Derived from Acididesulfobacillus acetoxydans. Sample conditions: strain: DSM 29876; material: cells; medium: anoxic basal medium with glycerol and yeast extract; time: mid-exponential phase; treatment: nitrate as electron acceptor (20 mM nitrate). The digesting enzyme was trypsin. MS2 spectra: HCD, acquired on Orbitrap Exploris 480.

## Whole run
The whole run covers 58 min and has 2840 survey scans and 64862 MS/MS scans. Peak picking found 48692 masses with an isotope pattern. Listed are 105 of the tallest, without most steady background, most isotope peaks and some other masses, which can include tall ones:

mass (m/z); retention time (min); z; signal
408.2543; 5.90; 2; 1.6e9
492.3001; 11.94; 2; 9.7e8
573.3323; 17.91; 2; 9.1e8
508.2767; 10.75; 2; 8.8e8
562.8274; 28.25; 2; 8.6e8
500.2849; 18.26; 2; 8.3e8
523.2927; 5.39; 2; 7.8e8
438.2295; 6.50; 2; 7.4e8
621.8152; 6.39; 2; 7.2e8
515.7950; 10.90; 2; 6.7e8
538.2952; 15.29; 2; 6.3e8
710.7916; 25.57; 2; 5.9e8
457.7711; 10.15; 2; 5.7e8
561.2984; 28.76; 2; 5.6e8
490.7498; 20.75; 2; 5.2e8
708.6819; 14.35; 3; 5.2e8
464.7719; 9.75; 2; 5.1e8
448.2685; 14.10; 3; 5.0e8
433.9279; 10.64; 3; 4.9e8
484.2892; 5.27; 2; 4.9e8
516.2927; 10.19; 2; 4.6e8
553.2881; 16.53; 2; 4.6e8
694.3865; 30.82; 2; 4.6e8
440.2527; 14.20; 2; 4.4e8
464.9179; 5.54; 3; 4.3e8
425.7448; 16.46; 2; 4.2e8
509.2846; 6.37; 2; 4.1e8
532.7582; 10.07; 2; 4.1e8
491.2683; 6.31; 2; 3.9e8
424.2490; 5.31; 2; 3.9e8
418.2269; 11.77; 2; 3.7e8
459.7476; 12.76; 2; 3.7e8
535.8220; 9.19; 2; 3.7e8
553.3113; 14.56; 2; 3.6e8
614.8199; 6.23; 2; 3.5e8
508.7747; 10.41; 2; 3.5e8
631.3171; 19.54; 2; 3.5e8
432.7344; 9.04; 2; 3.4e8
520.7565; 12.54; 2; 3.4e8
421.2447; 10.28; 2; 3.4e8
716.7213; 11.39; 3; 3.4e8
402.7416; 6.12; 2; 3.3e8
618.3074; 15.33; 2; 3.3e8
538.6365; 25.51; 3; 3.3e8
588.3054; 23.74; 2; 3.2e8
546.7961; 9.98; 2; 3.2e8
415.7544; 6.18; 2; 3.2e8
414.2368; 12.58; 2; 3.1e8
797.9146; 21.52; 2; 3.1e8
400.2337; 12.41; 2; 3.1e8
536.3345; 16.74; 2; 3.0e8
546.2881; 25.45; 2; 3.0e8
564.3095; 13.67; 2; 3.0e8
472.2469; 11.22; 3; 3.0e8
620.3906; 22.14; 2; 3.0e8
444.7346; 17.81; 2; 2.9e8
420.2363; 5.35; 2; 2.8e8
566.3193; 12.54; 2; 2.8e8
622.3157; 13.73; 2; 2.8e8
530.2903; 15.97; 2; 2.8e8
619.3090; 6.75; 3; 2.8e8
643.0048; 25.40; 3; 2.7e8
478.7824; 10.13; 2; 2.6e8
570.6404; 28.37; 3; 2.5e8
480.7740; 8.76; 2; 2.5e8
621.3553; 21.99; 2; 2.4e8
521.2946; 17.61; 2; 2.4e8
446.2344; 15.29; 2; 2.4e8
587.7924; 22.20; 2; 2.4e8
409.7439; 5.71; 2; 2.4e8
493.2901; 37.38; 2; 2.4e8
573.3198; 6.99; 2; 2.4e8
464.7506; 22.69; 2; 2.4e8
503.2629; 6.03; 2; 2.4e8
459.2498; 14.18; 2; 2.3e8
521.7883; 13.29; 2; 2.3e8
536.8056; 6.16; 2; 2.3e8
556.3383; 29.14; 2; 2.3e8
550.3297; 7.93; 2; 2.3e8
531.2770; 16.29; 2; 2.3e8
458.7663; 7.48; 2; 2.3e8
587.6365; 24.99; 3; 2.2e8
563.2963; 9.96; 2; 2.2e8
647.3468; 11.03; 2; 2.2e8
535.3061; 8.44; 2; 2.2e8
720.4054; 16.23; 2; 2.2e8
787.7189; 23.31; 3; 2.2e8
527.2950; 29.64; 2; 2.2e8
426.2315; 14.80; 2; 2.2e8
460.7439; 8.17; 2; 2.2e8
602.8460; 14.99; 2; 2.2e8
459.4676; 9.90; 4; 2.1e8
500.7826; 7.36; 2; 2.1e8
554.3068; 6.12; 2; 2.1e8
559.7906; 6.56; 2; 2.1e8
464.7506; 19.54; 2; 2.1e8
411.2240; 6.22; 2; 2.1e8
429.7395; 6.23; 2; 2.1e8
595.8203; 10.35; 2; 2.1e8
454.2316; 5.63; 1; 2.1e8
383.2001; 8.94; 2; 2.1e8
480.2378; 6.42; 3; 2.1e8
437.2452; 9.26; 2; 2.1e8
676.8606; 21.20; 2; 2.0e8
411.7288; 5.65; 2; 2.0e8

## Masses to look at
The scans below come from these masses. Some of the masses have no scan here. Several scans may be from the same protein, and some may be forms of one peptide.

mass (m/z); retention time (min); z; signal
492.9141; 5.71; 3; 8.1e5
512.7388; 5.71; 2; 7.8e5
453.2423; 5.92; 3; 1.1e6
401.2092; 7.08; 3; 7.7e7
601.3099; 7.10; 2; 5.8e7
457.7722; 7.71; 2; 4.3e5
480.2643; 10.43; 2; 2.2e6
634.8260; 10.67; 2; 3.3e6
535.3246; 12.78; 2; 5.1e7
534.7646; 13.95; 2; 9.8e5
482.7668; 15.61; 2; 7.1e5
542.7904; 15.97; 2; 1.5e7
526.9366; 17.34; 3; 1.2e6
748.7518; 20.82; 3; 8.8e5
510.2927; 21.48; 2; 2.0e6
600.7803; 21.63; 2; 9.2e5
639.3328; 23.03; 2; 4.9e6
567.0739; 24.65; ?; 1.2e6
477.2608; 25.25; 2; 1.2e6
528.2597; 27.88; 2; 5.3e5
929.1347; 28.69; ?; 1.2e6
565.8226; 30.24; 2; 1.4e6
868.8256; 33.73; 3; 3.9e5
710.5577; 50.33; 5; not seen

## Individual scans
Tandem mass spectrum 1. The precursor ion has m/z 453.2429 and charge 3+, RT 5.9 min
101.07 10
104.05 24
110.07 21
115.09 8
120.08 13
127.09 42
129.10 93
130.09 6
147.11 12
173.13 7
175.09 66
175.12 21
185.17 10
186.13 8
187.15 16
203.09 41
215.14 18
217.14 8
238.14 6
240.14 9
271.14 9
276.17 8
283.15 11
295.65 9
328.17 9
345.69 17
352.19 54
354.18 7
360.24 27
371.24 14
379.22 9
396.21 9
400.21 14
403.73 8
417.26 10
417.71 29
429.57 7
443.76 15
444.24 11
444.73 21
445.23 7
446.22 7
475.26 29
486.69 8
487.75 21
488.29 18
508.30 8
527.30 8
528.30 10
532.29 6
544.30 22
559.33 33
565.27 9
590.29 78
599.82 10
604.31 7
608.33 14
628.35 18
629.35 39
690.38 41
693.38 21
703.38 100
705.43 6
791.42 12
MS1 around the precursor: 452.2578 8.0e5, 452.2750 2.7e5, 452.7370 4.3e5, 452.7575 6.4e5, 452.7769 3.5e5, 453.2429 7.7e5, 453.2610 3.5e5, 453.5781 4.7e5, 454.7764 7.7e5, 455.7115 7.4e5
Candidate peptides:
1. AAQLHYQGTGRR (very likely)
Source protein: Small ribosomal subunit protein uS9 (rpsI, A0A8S0W201)
Peak assignments: imm Q at 101.07; imm H at 110.07; a2 at 115.09; y1 at 175.12; b3 at 271.14; y11³⁺ at 429.57; y8²⁺ at 487.75; y5-H2O at 528.30; y9²⁺ at 544.30; y10-NH3²⁺ at 599.82; y10²⁺ at 608.33
Probable co-eluting peptide: AMIDDKGR, 2+, precursor 453.23. Ions: b2 at 203.09; y3 at 360.24; y4 at 475.26; y5 at 590.29; y6 at 703.38

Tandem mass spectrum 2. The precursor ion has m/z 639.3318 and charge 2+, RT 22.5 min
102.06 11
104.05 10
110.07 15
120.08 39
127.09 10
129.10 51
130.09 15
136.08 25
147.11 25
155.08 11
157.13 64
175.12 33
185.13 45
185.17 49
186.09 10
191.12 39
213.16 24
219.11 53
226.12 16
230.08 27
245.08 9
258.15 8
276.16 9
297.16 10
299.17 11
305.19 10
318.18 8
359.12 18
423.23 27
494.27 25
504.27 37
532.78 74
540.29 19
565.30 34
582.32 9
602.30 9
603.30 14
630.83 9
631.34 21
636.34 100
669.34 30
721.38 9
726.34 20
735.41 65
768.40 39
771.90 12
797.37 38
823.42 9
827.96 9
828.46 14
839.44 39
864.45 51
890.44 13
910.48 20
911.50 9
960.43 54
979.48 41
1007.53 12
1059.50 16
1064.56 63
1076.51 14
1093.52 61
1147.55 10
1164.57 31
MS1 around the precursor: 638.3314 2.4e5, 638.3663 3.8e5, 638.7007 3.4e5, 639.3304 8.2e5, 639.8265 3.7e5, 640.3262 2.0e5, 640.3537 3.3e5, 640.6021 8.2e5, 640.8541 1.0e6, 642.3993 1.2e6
Candidate peptides:
1. LANDEVAAAFEK (very likely)
Source protein: DNA helicase-like protein (DEACI_0032, A0A8S0WR66)
Peak assignments: imm E at 102.06; imm F at 120.08; y1-H2O at 129.10; y1-NH3 at 130.09; y1 at 147.11; a2 at 157.13; b2 at 185.13; y2-H2O at 258.15; y2 at 276.16; b3 at 299.17; internal NDE at 359.12; y3 at 423.23; y4 at 494.27; y5 at 565.30; y6 at 636.34; y7 at 735.41; y8 at 864.45; y9 at 979.48; y10 at 1093.52; y11-NH3 at 1147.55; y11 at 1164.57
Probable co-eluting peptide: AFVYAYEESAK, 2+, precursor 639.31. Ions: b2 at 219.11; y3 at 305.19; b3 at 318.18; y6 at 726.34; y7 at 797.37; y8 at 960.43

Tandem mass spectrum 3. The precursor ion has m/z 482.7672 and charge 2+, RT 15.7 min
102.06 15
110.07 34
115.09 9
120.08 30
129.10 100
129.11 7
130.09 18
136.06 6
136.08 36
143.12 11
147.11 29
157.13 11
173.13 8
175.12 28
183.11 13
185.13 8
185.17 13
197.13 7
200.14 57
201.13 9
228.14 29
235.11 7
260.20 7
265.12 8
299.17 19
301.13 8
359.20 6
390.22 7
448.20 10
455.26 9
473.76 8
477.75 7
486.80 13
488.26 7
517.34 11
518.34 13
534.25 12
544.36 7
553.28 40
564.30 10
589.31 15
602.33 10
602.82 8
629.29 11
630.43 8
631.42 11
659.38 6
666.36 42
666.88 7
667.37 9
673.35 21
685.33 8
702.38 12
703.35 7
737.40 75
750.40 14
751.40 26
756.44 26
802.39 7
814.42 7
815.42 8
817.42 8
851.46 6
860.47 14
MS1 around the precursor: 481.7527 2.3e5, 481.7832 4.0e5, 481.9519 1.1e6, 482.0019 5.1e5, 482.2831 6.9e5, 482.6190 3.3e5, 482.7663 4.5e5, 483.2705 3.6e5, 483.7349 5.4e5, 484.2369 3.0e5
Candidate peptides:
1. NLAIYTNR (very likely)
Source protein: DNA helicase-like protein (DEACI_0032, A0A8S0WR66)
Peak assignments: imm R at 129.11; imm Y at 136.08; y1 at 175.12; a2 at 200.14; b2 at 228.14; b3 at 299.17; y3 at 390.22; precursor-H2O²⁺ at 473.76; y4 at 553.28; y5 at 666.36; y6 at 737.40

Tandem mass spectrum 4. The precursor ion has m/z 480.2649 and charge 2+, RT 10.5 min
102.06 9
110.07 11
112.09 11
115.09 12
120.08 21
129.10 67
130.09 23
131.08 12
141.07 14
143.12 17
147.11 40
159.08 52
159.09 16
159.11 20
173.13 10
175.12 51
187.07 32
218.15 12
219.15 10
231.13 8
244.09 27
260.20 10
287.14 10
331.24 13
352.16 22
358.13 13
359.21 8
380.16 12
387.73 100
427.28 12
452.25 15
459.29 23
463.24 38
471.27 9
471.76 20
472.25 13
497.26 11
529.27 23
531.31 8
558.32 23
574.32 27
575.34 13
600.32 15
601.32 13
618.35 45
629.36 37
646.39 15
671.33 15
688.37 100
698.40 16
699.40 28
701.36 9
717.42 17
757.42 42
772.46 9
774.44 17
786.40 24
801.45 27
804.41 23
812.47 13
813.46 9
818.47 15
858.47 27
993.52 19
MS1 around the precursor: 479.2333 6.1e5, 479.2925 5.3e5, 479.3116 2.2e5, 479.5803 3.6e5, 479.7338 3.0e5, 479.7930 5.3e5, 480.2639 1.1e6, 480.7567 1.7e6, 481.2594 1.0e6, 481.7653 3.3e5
Candidate peptides:
1. TGAQGVADLK (likely)
Source protein: DNA helicase-like protein (DEACI_0032, A0A8S0WR66), if the peptide is right
Peak assignments: y1-H2O at 129.10; y1-NH3 at 130.09; a2 at 131.08; b2-H2O at 141.07; y1 at 147.11; b2 at 159.08; y2 at 260.20; y8 at 801.45; y9 at 858.47

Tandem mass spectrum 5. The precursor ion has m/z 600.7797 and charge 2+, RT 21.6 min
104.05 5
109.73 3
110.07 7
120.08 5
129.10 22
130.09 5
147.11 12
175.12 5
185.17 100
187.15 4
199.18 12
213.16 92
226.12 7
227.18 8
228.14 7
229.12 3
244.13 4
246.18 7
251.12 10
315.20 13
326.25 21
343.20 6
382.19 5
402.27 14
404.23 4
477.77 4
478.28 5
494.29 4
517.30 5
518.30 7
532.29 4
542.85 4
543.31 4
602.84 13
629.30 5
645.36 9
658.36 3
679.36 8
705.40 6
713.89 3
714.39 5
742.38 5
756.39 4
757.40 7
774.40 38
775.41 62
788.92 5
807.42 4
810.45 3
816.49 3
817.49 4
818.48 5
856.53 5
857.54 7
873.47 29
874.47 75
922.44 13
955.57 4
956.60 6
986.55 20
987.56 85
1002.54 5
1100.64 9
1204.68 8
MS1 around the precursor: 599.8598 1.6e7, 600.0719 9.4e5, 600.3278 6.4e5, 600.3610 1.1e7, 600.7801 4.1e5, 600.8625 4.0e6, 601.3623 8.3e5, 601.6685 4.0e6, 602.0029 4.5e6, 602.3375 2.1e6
Candidate peptides:
1. MFDQFQAASR (very likely)
Source protein: DNA helicase-like protein (DEACI_0032, A0A8S0WR66)
Peak assignments: imm M at 104.05; imm F at 120.08; y1 at 175.12; a2 at 251.12; y4 at 404.23; y5 at 532.29; y6 at 679.36; y7 at 807.42; y8 at 922.44
Probable co-eluting peptide: VLLVEQDGVVK, 2+, precursor 599.86. Ions: y1 at 147.11; b2 at 213.16; y2 at 246.18; b3 at 326.25; y4 at 402.27; y5 at 517.30; y6 at 645.36; y7 at 774.40; y8 at 873.47; y9 at 986.55

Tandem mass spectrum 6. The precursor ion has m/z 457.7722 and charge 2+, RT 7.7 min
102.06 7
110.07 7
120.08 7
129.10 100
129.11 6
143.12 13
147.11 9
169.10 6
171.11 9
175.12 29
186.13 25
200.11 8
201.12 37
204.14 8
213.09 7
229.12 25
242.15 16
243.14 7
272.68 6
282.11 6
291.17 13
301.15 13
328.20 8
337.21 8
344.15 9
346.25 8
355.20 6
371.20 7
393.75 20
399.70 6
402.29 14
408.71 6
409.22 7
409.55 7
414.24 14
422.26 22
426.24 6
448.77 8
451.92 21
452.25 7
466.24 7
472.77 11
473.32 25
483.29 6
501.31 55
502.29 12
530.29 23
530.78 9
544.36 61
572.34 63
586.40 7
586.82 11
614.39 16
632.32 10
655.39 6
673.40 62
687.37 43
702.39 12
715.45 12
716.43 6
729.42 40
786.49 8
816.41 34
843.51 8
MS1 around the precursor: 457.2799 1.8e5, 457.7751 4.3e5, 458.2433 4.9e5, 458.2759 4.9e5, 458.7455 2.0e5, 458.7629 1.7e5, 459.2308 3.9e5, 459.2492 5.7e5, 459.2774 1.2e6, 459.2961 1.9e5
Candidate peptides:
1. AGLEAAVKR (very likely)
Source protein: DNA helicase-like protein (DEACI_0032, A0A8S0WR66)
Peak assignments: imm E at 102.06; imm R at 129.11; y1 at 175.12; b3 at 242.15; y5²⁺ at 272.68; y6-H2O²⁺ at 328.20; y6²⁺ at 337.21; b4 at 371.20; y7²⁺ at 393.75; y3 at 402.29; y8²⁺ at 422.26; precursor-H2O²⁺ at 448.77; y4 at 473.32; y5 at 544.36; y6-H2O at 655.39; y6 at 673.40; y7 at 786.49; y8 at 843.51
Probable co-eluting peptide: GKDLPLSGK, 2+, precursor 457.77. Ions: y1 at 147.11; b2 at 186.13; y2 at 204.14; y3 at 291.17; b3 at 301.15; b4 at 414.24; y5 at 501.31; y6 at 614.39; y7 at 729.42

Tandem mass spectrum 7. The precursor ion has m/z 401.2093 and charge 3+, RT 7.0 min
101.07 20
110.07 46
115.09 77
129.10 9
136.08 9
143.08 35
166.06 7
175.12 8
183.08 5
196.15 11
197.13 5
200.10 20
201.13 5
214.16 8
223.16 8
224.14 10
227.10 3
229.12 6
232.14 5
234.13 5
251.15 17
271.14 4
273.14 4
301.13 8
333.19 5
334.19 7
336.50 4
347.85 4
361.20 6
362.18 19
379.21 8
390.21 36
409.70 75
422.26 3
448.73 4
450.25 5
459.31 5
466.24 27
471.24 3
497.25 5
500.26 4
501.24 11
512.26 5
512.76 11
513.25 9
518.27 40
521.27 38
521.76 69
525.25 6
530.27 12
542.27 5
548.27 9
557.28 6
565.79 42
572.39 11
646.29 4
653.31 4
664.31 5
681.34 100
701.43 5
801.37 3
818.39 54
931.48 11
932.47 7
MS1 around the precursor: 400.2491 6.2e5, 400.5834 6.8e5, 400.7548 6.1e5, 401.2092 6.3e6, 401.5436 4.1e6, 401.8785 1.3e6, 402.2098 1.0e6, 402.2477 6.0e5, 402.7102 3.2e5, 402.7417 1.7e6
Relative to scan 1, the neutral mass is about 156.10 Da lighter. The peaks in common include scan 1's b3 and y1. Moved by the same mass, divided by the ion's charge: that scan's y8²⁺ to 409.70 (y7²⁺ here), y9²⁺ to 466.24 (y8²⁺ here), y10²⁺ to 530.27 (y9²⁺ here).
Candidate peptides:
1. AAQLHYQGTGR (near certain)
Source protein: Small ribosomal subunit protein uS9 (rpsI, A0A8S0W201)
Peak assignments: imm Q at 101.07; imm H at 110.07; a2 at 115.09; imm Y at 136.08; b2 at 143.08; y1 at 175.12; internal AQ at 200.10; internal LH-CO at 223.16; y2 at 232.14; internal LH at 251.15; b3 at 271.14; internal HY-CO at 273.14; internal HY at 301.13; y3 at 333.19; internal QLH at 379.21; y4 at 390.21; y7²⁺ at 409.70; internal AQLH at 450.25; y8²⁺ at 466.24; y5-H2O at 500.26; y5-NH3 at 501.24; y5 at 518.27; y9-H2O²⁺ at 521.27; y9-NH3²⁺ at 521.76; y9²⁺ at 530.27; internal QLHY at 542.27; y10-NH3²⁺ at 557.28; y10²⁺ at 565.79; y6-NH3 at 664.31; y6 at 681.34; y7-NH3 at 801.37; y7 at 818.39; y8 at 931.48

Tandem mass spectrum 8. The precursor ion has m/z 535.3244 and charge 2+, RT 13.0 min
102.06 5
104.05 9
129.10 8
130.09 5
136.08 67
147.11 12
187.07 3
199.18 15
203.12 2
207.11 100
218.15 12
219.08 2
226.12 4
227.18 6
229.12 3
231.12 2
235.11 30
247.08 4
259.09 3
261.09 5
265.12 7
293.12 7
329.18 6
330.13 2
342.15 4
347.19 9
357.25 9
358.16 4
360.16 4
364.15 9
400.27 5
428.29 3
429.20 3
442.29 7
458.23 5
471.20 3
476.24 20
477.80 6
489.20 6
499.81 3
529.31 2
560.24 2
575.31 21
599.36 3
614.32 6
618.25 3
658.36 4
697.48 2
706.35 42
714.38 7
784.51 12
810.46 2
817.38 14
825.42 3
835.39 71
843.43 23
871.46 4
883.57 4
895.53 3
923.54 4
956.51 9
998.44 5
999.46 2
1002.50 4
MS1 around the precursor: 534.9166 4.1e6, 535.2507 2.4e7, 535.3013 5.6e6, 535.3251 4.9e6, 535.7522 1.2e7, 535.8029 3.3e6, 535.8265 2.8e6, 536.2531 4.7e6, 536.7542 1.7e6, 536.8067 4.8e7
Candidate peptides:
1. ADVSLRPALK (very likely)
Source protein: Small ribosomal subunit protein uS9 (rpsI, A0A8S0W201)
Peak assignments: y1-H2O at 129.10; y1-NH3 at 130.09; y1 at 147.11; b2 at 187.07; y4 at 428.29; y8²⁺ at 442.29; y9²⁺ at 499.81; y6 at 697.48; y7 at 784.51; b8 at 810.46; y8 at 883.57; b9 at 923.54
Probable co-eluting peptide: AYEMVEEAK, 2+, precursor 535.25. Ions: y2 at 218.15; b2 at 235.11; y3 at 347.19; b3 at 364.15; y4 at 476.24; y5 at 575.31; y6 at 706.35; y7 at 835.39

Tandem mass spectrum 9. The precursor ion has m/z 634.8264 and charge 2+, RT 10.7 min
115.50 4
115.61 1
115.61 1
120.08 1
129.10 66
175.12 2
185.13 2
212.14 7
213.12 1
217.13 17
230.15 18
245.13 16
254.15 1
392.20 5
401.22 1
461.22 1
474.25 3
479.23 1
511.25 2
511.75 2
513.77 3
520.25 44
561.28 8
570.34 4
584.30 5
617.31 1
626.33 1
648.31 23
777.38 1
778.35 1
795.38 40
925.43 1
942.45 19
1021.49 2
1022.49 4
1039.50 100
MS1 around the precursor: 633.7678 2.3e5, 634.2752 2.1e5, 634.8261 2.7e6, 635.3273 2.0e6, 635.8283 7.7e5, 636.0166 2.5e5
Candidate peptides:
1. TKPFFSSGQNR (near certain)
Source protein: DNA helicase-like protein (DEACI_0032, A0A8S0WR66)
Peak assignments: imm F at 120.08; y1 at 175.12; b2-H2O at 212.14; b2-NH3 at 213.12; internal PF-CO at 217.13; b2 at 230.15; internal PF at 245.13; internal PFF at 392.20; y4 at 474.25; internal PFFS at 479.23; y9-H2O²⁺ at 511.25; y9²⁺ at 520.25; y5 at 561.28; y10²⁺ at 584.30; y6 at 648.31; y7-NH3 at 778.35; y7 at 795.38; y8 at 942.45; y9-H2O at 1021.49; y9 at 1039.50

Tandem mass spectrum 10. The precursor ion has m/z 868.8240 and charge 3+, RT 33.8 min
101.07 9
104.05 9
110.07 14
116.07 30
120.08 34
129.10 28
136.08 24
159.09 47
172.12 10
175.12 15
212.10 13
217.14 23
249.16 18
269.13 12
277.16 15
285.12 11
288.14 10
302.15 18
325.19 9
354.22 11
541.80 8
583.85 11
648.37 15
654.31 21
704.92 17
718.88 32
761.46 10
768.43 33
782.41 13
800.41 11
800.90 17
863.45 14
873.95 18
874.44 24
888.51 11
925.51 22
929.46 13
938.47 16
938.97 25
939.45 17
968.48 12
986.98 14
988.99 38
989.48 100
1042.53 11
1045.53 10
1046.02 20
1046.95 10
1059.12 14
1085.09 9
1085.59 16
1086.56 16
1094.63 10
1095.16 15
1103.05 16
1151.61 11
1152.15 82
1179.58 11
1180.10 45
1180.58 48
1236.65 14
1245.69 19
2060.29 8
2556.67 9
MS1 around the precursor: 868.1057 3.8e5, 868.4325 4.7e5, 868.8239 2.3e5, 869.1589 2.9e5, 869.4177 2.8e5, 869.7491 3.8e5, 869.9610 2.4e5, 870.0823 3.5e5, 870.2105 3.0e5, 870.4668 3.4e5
Candidate peptides:
1. SGIIRPTAEKLEILKPQELADWP (very likely)
Source protein: RmlC-like jelly roll fold (DEACI_1333, A0A8S0XBB3)
Peak assignments: imm Q at 101.07; y1 at 116.07; imm W at 159.09; y2 at 302.15; b7-H2O²⁺ at 354.22; b11²⁺ at 583.85; b12²⁺ at 648.37; internal PQELAD at 654.31; b13²⁺ at 704.92; b14²⁺ at 761.46; b9 at 925.51; b19²⁺ at 1059.12; b20²⁺ at 1094.63; b21²⁺ at 1152.15; y10-NH3 at 1179.58

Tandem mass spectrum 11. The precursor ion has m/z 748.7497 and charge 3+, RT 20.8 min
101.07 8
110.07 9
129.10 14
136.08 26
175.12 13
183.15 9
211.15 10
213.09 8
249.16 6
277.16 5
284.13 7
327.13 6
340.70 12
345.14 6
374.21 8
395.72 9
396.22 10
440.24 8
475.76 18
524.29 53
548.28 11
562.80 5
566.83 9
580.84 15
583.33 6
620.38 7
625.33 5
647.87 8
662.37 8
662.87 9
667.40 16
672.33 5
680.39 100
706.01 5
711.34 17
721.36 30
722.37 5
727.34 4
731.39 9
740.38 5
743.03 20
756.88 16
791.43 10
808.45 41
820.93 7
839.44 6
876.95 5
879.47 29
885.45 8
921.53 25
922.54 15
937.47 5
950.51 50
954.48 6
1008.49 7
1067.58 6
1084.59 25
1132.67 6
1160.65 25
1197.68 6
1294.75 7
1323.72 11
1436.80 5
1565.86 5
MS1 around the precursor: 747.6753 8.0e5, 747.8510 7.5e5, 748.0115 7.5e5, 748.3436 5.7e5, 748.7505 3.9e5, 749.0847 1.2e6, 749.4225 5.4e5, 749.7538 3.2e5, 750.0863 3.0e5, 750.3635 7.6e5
Candidate peptides:
1. LARPASAPDAPIYIQPGLTHR (near certain)
Source protein: RmlC-like jelly roll fold (DEACI_1333, A0A8S0XBB3)
Peak assignments: imm Q at 101.07; imm H at 110.07; imm Y at 136.08; y1 at 175.12; internal PI-CO at 183.15; internal PI at 211.15; internal PD at 213.09; internal IY-CO at 249.16; internal IY at 277.16; internal APD at 284.13; y6²⁺ at 340.70; b8-NH3²⁺ at 374.21; y7-H2O²⁺ at 395.72; y7-NH3²⁺ at 396.22; b9²⁺ at 440.24; b10²⁺ at 475.76; b11²⁺ at 524.29; b12²⁺ at 580.84; y5 at 583.33; y11²⁺ at 647.87; b13²⁺ at 662.37; b13²⁺ M+1 at 662.87; b7 at 667.40; y6 at 680.39; y7-NH3 at 791.43; y7 at 808.45; b9 at 879.47; y8 at 921.53; b10 at 950.51; y9-NH3 at 1067.58; y9 at 1084.59; b12 at 1160.65; y10 at 1197.68; y11 at 1294.75; b13 at 1323.72; b14 at 1436.80

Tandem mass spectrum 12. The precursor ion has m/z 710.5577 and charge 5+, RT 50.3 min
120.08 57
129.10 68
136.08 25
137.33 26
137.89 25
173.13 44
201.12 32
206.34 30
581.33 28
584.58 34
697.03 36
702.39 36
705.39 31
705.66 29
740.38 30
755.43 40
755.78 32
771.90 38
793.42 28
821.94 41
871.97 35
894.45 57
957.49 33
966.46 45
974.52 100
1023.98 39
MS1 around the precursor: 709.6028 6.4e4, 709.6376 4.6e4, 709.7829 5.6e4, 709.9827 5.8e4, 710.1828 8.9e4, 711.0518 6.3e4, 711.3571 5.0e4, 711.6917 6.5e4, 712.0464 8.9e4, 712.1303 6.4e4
Candidate peptides: none found

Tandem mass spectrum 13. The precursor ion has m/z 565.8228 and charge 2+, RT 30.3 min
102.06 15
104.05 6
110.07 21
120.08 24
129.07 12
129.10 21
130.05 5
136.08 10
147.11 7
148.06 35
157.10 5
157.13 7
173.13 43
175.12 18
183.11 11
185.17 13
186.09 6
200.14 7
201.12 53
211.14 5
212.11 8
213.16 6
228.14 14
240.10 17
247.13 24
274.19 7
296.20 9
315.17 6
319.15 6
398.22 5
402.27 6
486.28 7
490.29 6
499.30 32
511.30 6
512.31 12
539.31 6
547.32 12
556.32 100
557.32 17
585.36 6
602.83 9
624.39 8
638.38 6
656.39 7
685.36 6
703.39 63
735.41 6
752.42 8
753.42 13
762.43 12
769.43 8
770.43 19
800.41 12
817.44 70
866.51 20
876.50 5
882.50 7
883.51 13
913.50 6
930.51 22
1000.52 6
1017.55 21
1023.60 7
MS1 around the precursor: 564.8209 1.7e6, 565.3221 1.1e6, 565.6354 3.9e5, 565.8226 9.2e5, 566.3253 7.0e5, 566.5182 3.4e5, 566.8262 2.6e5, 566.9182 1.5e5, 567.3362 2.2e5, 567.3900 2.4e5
Candidate peptides:
1. LSLNFGPLNR (near certain)
Source protein: DNA helicase-like protein (DEACI_0032, A0A8S0WR66)
Peak assignments: imm F at 120.08; a2 at 173.13; y1 at 175.12; b2-H2O at 183.11; internal LN-CO at 200.14; b2 at 201.12; internal PL at 211.14; internal LN at 228.14; b3-H2O at 296.20; internal SLN at 315.17; y4 at 499.30; y5 at 556.32; precursor-NH3²⁺ at 557.32; y6 at 703.39; y7-NH3 at 800.41; y7 at 817.44; y8-NH3 at 913.50; y8 at 930.51; y9-NH3 at 1000.52; y9 at 1017.55

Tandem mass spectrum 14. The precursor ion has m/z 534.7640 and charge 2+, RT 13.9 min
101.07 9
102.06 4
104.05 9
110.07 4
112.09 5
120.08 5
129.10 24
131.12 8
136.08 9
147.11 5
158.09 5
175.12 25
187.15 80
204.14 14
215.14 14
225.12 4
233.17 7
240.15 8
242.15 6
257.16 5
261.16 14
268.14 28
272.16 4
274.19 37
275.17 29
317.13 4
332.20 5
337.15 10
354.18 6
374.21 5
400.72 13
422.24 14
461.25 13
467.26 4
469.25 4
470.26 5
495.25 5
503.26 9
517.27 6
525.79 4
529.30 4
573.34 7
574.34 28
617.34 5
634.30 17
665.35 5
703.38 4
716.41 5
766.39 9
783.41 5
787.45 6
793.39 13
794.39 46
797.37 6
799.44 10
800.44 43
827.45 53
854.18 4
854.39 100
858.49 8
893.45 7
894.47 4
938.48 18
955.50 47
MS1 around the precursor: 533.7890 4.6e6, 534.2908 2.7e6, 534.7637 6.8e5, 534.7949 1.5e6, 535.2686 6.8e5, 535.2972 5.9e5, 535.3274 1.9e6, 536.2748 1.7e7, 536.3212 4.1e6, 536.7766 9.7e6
Candidate peptides:
1. TIGYMEAQR (near certain)
Source protein: DNA helicase-like protein (DEACI_0032, A0A8S0WR66)
Peak assignments: imm Q at 101.07; imm E at 102.06; imm M at 104.05; imm R-NH3 at 112.09; imm Y at 136.08; y1-NH3 at 158.09; y1 at 175.12; a2 at 187.15; b2 at 215.14; b3 at 272.16; y3 at 374.21; y4 at 503.26; y5 at 634.30; y6 at 797.37; y7 at 854.39
Probable co-eluting peptide: MGQVEAQAAVNAEKR, 3+, precursor 534.61. Ions: b3 at 317.13; y5 at 617.34; y6 at 716.41; y7 at 787.45; y8 at 858.49

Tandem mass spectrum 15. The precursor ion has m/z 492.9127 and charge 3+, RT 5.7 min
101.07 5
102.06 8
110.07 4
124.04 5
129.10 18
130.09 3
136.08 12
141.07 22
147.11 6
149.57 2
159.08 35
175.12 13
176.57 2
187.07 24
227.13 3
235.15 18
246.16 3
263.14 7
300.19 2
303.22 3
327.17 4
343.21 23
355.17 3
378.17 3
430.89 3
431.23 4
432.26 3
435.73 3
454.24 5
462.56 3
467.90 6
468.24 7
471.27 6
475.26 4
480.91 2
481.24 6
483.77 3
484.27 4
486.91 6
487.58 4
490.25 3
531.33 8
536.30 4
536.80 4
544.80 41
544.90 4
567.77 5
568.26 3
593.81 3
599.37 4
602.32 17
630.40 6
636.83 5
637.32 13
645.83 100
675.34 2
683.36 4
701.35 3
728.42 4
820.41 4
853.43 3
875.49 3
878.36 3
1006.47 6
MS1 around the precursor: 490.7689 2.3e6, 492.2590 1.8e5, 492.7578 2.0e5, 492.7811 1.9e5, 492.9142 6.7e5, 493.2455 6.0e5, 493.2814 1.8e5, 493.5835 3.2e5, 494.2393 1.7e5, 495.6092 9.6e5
Candidate peptides:
1. GESDGRFEKQPAR (near certain)
Source protein: DNA helicase-like protein (DEACI_0032, A0A8S0WR66)
Peak assignments: imm Q at 101.07; imm E at 102.06; a2 at 159.08; y1 at 175.12; b2 at 187.07; y2 at 246.16; y5²⁺ at 300.19; y3 at 343.21; y4-NH3 at 454.24; y4 at 471.27; precursor-H2O³⁺ at 486.91; y9-NH3²⁺ at 536.30; y9-NH3²⁺ M+1 at 536.80; y9²⁺ at 544.80; b10²⁺ at 567.77; y10-NH3²⁺ at 593.81; y5 at 599.37; y10²⁺ at 602.32; y11-H2O²⁺ at 636.83; y11-NH3²⁺ at 637.32; y11²⁺ at 645.83; y12-H2O²⁺ at 701.35; y6 at 728.42; b8 at 878.36; b9 at 1006.47

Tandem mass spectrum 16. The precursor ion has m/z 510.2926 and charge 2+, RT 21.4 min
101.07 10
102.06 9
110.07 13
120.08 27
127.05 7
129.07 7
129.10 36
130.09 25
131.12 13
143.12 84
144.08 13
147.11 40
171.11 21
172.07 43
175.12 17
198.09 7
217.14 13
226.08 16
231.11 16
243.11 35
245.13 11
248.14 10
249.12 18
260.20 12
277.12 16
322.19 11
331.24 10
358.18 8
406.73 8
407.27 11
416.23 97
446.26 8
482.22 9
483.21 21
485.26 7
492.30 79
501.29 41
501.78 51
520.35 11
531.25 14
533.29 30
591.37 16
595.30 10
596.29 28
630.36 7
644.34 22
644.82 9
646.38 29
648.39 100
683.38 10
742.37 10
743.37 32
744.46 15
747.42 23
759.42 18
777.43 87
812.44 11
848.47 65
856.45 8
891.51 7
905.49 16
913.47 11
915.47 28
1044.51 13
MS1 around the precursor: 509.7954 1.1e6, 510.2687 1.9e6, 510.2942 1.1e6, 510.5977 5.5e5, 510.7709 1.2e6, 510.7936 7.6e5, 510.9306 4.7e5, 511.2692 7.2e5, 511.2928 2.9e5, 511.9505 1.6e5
Candidate peptides:
1. QFSHLFLK (near certain)
Source protein: DNA helicase-like protein (DEACI_0032, A0A8S0WR66)
Peak assignments: a1 at 101.07; imm H at 110.07; imm F at 120.08; y1-H2O at 129.10; y1-NH3 at 130.09; y1 at 147.11; a2 at 248.14; y2 at 260.20; y3 at 407.27; y7²⁺ at 446.26; b4-H2O at 482.22; b4-NH3 at 483.21; internal FSHL at 485.26; precursor-H2O²⁺ at 501.29; precursor-NH3²⁺ at 501.78; y4 at 520.35; b5-H2O at 595.30; b5-NH3 at 596.29; b6-H2O at 742.37; b7-NH3 at 856.45; y7 at 891.51
Probable co-eluting peptide: NGAEGVGLFR, 2+, precursor 510.27. Ions: b2 at 172.07; b3 at 243.11; y2 at 322.19; y4 at 492.30; y5 at 591.37; y6 at 648.39; y7 at 777.43; y8 at 848.47; y9 at 905.49

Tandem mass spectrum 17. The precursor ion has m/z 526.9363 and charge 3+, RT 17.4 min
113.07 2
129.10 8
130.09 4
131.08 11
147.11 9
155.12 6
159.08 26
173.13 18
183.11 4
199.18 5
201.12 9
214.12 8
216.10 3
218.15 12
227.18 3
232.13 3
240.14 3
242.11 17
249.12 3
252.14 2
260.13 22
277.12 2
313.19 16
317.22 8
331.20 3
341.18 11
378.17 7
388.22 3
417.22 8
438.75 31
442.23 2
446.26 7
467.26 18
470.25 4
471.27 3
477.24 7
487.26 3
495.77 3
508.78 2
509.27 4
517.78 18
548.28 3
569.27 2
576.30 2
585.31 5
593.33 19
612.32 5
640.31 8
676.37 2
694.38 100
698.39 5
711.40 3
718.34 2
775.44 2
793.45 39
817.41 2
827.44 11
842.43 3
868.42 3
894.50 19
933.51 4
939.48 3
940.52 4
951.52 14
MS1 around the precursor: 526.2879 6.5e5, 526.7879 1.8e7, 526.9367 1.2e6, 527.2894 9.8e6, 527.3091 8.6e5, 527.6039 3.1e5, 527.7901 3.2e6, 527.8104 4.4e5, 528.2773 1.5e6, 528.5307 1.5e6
Candidate peptides:
1. RPEDAAPMVAWAHK (very likely)
Source protein: Amidohydrolase family (DEACI_1470, A0A8S0XW52)
Peak assignments: y1-H2O at 129.10; y1-NH3 at 130.09; y1 at 147.11; internal AAP at 240.14; y8²⁺ at 470.25; b5 at 569.27; y5 at 612.32; b6 at 640.31; y6-NH3 at 694.38; y6 at 711.40; y7 at 842.43; y8 at 939.48
Probable co-eluting peptide: TGTVTFEVAK, 2+, precursor 526.79. Ions: b2 at 159.08; y2 at 218.15; b3 at 260.13; y3 at 317.22; y4 at 446.26; y5 at 593.33; y7 at 793.45; y8 at 894.50; y9 at 951.52

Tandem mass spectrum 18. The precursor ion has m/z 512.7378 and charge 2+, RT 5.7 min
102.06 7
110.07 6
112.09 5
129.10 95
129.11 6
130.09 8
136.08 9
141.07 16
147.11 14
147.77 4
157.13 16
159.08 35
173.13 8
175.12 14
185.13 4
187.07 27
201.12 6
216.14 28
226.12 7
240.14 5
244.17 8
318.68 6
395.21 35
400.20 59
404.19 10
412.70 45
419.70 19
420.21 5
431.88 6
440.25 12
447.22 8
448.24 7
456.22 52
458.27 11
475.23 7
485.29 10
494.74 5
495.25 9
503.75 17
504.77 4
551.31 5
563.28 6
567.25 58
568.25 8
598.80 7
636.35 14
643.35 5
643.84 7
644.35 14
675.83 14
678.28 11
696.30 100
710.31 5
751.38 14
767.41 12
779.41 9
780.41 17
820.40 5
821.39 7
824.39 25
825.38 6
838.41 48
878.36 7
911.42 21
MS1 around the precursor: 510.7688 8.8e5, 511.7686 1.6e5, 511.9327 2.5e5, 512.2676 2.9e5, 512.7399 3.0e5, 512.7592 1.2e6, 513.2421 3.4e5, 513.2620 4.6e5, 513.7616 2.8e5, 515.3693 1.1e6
Relative to scan 15, this peptide measures about 452.26 Da lighter. Recurring here: that scan's b2 and b8. Shifted by that mass, divided by the ion's charge: scan 15's y5 to 147.11 (y1 here), y9²⁺ to 318.68 (y5²⁺ here), y11²⁺ to 419.70 (y7²⁺ here).
Candidate peptides:
1. GESDGRFEK (toss-up)
Source protein: DNA helicase-like protein (DEACI_0032, A0A8S0WR66), if the peptide is right
Peak assignments: imm E at 102.06; imm R-NH3 at 112.09; y1-H2O at 129.10; imm R at 129.11; y1-NH3 at 130.09; y1 at 147.11; a2 at 159.08; b2 at 187.07; y5²⁺ at 318.68; y7²⁺ at 419.70; y8-H2O²⁺ at 475.23; y5 at 636.35; y6 at 751.38; y7-H2O at 820.40; y7-NH3 at 821.39; y7 at 838.41; b8 at 878.36

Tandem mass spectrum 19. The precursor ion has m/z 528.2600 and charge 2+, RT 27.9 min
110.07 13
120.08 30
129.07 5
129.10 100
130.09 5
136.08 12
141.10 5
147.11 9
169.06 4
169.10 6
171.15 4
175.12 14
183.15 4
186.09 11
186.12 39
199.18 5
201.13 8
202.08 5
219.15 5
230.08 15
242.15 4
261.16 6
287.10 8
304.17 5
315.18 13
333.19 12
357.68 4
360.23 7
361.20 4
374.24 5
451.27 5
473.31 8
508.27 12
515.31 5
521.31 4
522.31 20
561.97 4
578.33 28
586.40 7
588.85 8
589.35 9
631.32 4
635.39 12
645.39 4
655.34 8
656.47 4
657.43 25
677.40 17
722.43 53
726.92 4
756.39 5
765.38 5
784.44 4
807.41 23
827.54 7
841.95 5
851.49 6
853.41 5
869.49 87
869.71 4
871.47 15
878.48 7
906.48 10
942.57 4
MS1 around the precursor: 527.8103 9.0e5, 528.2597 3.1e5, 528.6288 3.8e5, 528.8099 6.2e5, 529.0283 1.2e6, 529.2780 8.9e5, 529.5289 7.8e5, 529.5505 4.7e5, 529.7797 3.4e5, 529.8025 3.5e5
Candidate peptides:
1. GQNTFFWR (very likely)
Source protein: DNA helicase-like protein (DEACI_0032, A0A8S0WR66)
Peak assignments: imm F at 120.08; b2-NH3 at 169.06; y1 at 175.12; b2 at 186.09; y2 at 361.20; y3 at 508.27; y4 at 655.34; y5 at 756.39; y6-NH3 at 853.41
Probable co-eluting peptide: NDGIAILVGGK, 2+, precursor 528.81. Ions: y1 at 147.11; b2 at 230.08; y3 at 261.16; b3 at 287.10; y4 at 360.23; y5 at 473.31; y6 at 586.40; y7 at 657.43; y9 at 827.54; y10 at 942.57

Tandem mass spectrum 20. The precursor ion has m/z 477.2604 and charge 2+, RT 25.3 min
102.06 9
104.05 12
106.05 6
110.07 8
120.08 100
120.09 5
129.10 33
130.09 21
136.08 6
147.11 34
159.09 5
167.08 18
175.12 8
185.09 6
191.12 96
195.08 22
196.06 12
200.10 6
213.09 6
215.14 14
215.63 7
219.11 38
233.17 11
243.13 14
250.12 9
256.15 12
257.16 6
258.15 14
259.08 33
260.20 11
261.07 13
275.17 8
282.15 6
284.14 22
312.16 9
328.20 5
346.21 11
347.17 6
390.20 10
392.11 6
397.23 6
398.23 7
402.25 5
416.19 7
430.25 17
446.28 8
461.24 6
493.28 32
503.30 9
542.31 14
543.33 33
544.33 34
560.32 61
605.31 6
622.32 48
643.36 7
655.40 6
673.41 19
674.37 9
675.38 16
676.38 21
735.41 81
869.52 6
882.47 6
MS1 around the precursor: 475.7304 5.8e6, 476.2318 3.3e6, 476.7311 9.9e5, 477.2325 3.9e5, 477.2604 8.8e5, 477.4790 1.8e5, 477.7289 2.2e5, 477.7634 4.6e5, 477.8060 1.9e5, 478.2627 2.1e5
Candidate peptides:
1. AFLEFAQK (near certain)
Source protein: DNA helicase-like protein (DEACI_0032, A0A8S0WR66)
Peak assignments: imm E at 102.06; imm F at 120.08; y1-H2O at 129.10; y1-NH3 at 130.09; y1 at 147.11; a2 at 191.12; internal AQ at 200.10; internal LE-CO at 215.14; b2 at 219.11; internal LE at 243.13; y2-H2O at 257.16; y2-NH3 at 258.15; y2 at 275.17; y3-H2O at 328.20; y3 at 346.21; internal FAQ at 347.17; internal FLE at 390.20; b4 at 461.24; y4 at 493.28; y5 at 622.32; y6 at 735.41; y7 at 882.47

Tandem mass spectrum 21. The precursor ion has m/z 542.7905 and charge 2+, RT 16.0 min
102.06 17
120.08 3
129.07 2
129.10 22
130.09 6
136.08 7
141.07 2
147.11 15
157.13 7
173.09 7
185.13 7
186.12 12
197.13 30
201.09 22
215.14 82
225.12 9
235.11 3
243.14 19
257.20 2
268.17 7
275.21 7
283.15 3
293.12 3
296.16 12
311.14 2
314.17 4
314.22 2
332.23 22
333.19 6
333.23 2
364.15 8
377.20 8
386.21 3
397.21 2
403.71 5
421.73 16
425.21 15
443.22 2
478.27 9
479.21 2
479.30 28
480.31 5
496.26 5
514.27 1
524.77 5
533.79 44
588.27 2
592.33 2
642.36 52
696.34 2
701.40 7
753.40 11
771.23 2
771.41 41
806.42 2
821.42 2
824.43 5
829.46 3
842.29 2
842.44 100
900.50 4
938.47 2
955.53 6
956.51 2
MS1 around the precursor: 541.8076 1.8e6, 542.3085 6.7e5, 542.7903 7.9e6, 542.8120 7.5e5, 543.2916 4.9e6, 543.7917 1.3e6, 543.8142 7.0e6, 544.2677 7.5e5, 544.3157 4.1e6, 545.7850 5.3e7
Candidate peptides:
1. ELAEYFGKK (near certain)
Source protein: Small ribosomal subunit protein uS9 (rpsI, A0A8S0W201)
Peak assignments: a1 at 102.06; imm F at 120.08; y1-H2O at 129.10; y1-NH3 at 130.09; imm Y at 136.08; y1 at 147.11; internal LA-CO at 157.13; internal AE-CO at 173.09; internal LA at 185.13; internal GK at 186.12; internal AE at 201.09; a2 at 215.14; b2-H2O at 225.12; b2 at 243.14; y2-H2O at 257.20; y2 at 275.21; internal YF-CO at 283.15; internal EY at 293.12; b3-H2O at 296.16; internal YF at 311.14; b3 at 314.17; y3 at 332.23; internal FGK at 333.19; internal AEY at 364.15; y6-H2O²⁺ at 377.20; y7²⁺ at 421.73; b4-H2O at 425.21; b4 at 443.22; y8²⁺ at 478.27; y4 at 479.30; internal YFGK at 496.26; precursor-H2O²⁺ at 533.79; b5-H2O at 588.27; y5 at 642.36; y6-H2O at 753.40; y6 at 771.41; y7-H2O at 824.43; y7 at 842.44; b8 at 938.47; y8 at 955.53

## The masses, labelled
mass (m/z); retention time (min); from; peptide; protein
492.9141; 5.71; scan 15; GESDGRFEKQPAR; DNA helicase-like protein (A0A8S0WR66)
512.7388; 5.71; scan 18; GESDGRFEK (uncertain); DNA helicase-like protein (A0A8S0WR66), if the peptide is right
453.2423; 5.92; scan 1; AAQLHYQGTGRR; rpsI
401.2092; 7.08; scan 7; AAQLHYQGTGR; rpsI
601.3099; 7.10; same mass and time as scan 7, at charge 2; AAQLHYQGTGR; rpsI
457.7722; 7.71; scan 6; AGLEAAVKR; DNA helicase-like protein (A0A8S0WR66)
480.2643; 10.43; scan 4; TGAQGVADLK (uncertain); DNA helicase-like protein (A0A8S0WR66), if the peptide is right
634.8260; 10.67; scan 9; TKPFFSSGQNR; DNA helicase-like protein (A0A8S0WR66)
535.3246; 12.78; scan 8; ADVSLRPALK; rpsI
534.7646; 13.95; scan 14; TIGYMEAQR; DNA helicase-like protein (A0A8S0WR66)
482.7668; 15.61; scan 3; NLAIYTNR; DNA helicase-like protein (A0A8S0WR66)
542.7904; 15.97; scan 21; ELAEYFGKK; rpsI
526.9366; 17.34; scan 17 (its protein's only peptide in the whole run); RPEDAAPMVAWAHK; Amidohydrolase family (A0A8S0XW52) (rests on one peptide)
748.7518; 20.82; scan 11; LARPASAPDAPIYIQPGLTHR; RmlC-like jelly roll fold (A0A8S0XBB3)
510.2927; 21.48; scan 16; QFSHLFLK; DNA helicase-like protein (A0A8S0WR66)
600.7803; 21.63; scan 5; MFDQFQAASR; DNA helicase-like protein (A0A8S0WR66)
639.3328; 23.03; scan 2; LANDEVAAAFEK; DNA helicase-like protein (A0A8S0WR66)
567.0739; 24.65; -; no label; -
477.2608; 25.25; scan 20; AFLEFAQK; DNA helicase-like protein (A0A8S0WR66)
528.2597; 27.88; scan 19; GQNTFFWR; DNA helicase-like protein (A0A8S0WR66)
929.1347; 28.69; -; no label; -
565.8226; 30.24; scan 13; LSLNFGPLNR; DNA helicase-like protein (A0A8S0WR66)
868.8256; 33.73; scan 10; SGIIRPTAEKLEILKPQELADWP; RmlC-like jelly roll fold (A0A8S0XBB3)
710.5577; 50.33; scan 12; no label; -

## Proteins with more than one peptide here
- Scans 1, 7, 8 and 21: 4 peptides of Small ribosomal subunit protein uS9 (rpsI, A0A8S0W201). These scans cover residues 2-13, 35-43 and 91-100 of its 131 residues.
- Scans 2, 3, 5, 6, 9, 13, 14, 15, 16, 19 and 20: 11 peptides of DNA helicase-like protein (DEACI_0032, A0A8S0WR66). These scans cover residues 294-302, 1075-1082, 1105-1114, 1191-1202, 1542-1551, 1595-1602, 1748-1771, 1873-1880, 1889-1896 and 1969-1977 of its 1990 residues. Scans 4 and 18 may belong here too.
- Scans 10 and 11: 2 peptides of RmlC-like jelly roll fold (DEACI_1333, A0A8S0XBB3). These scans cover residues 159-179 and 202-224 of its 224 residues.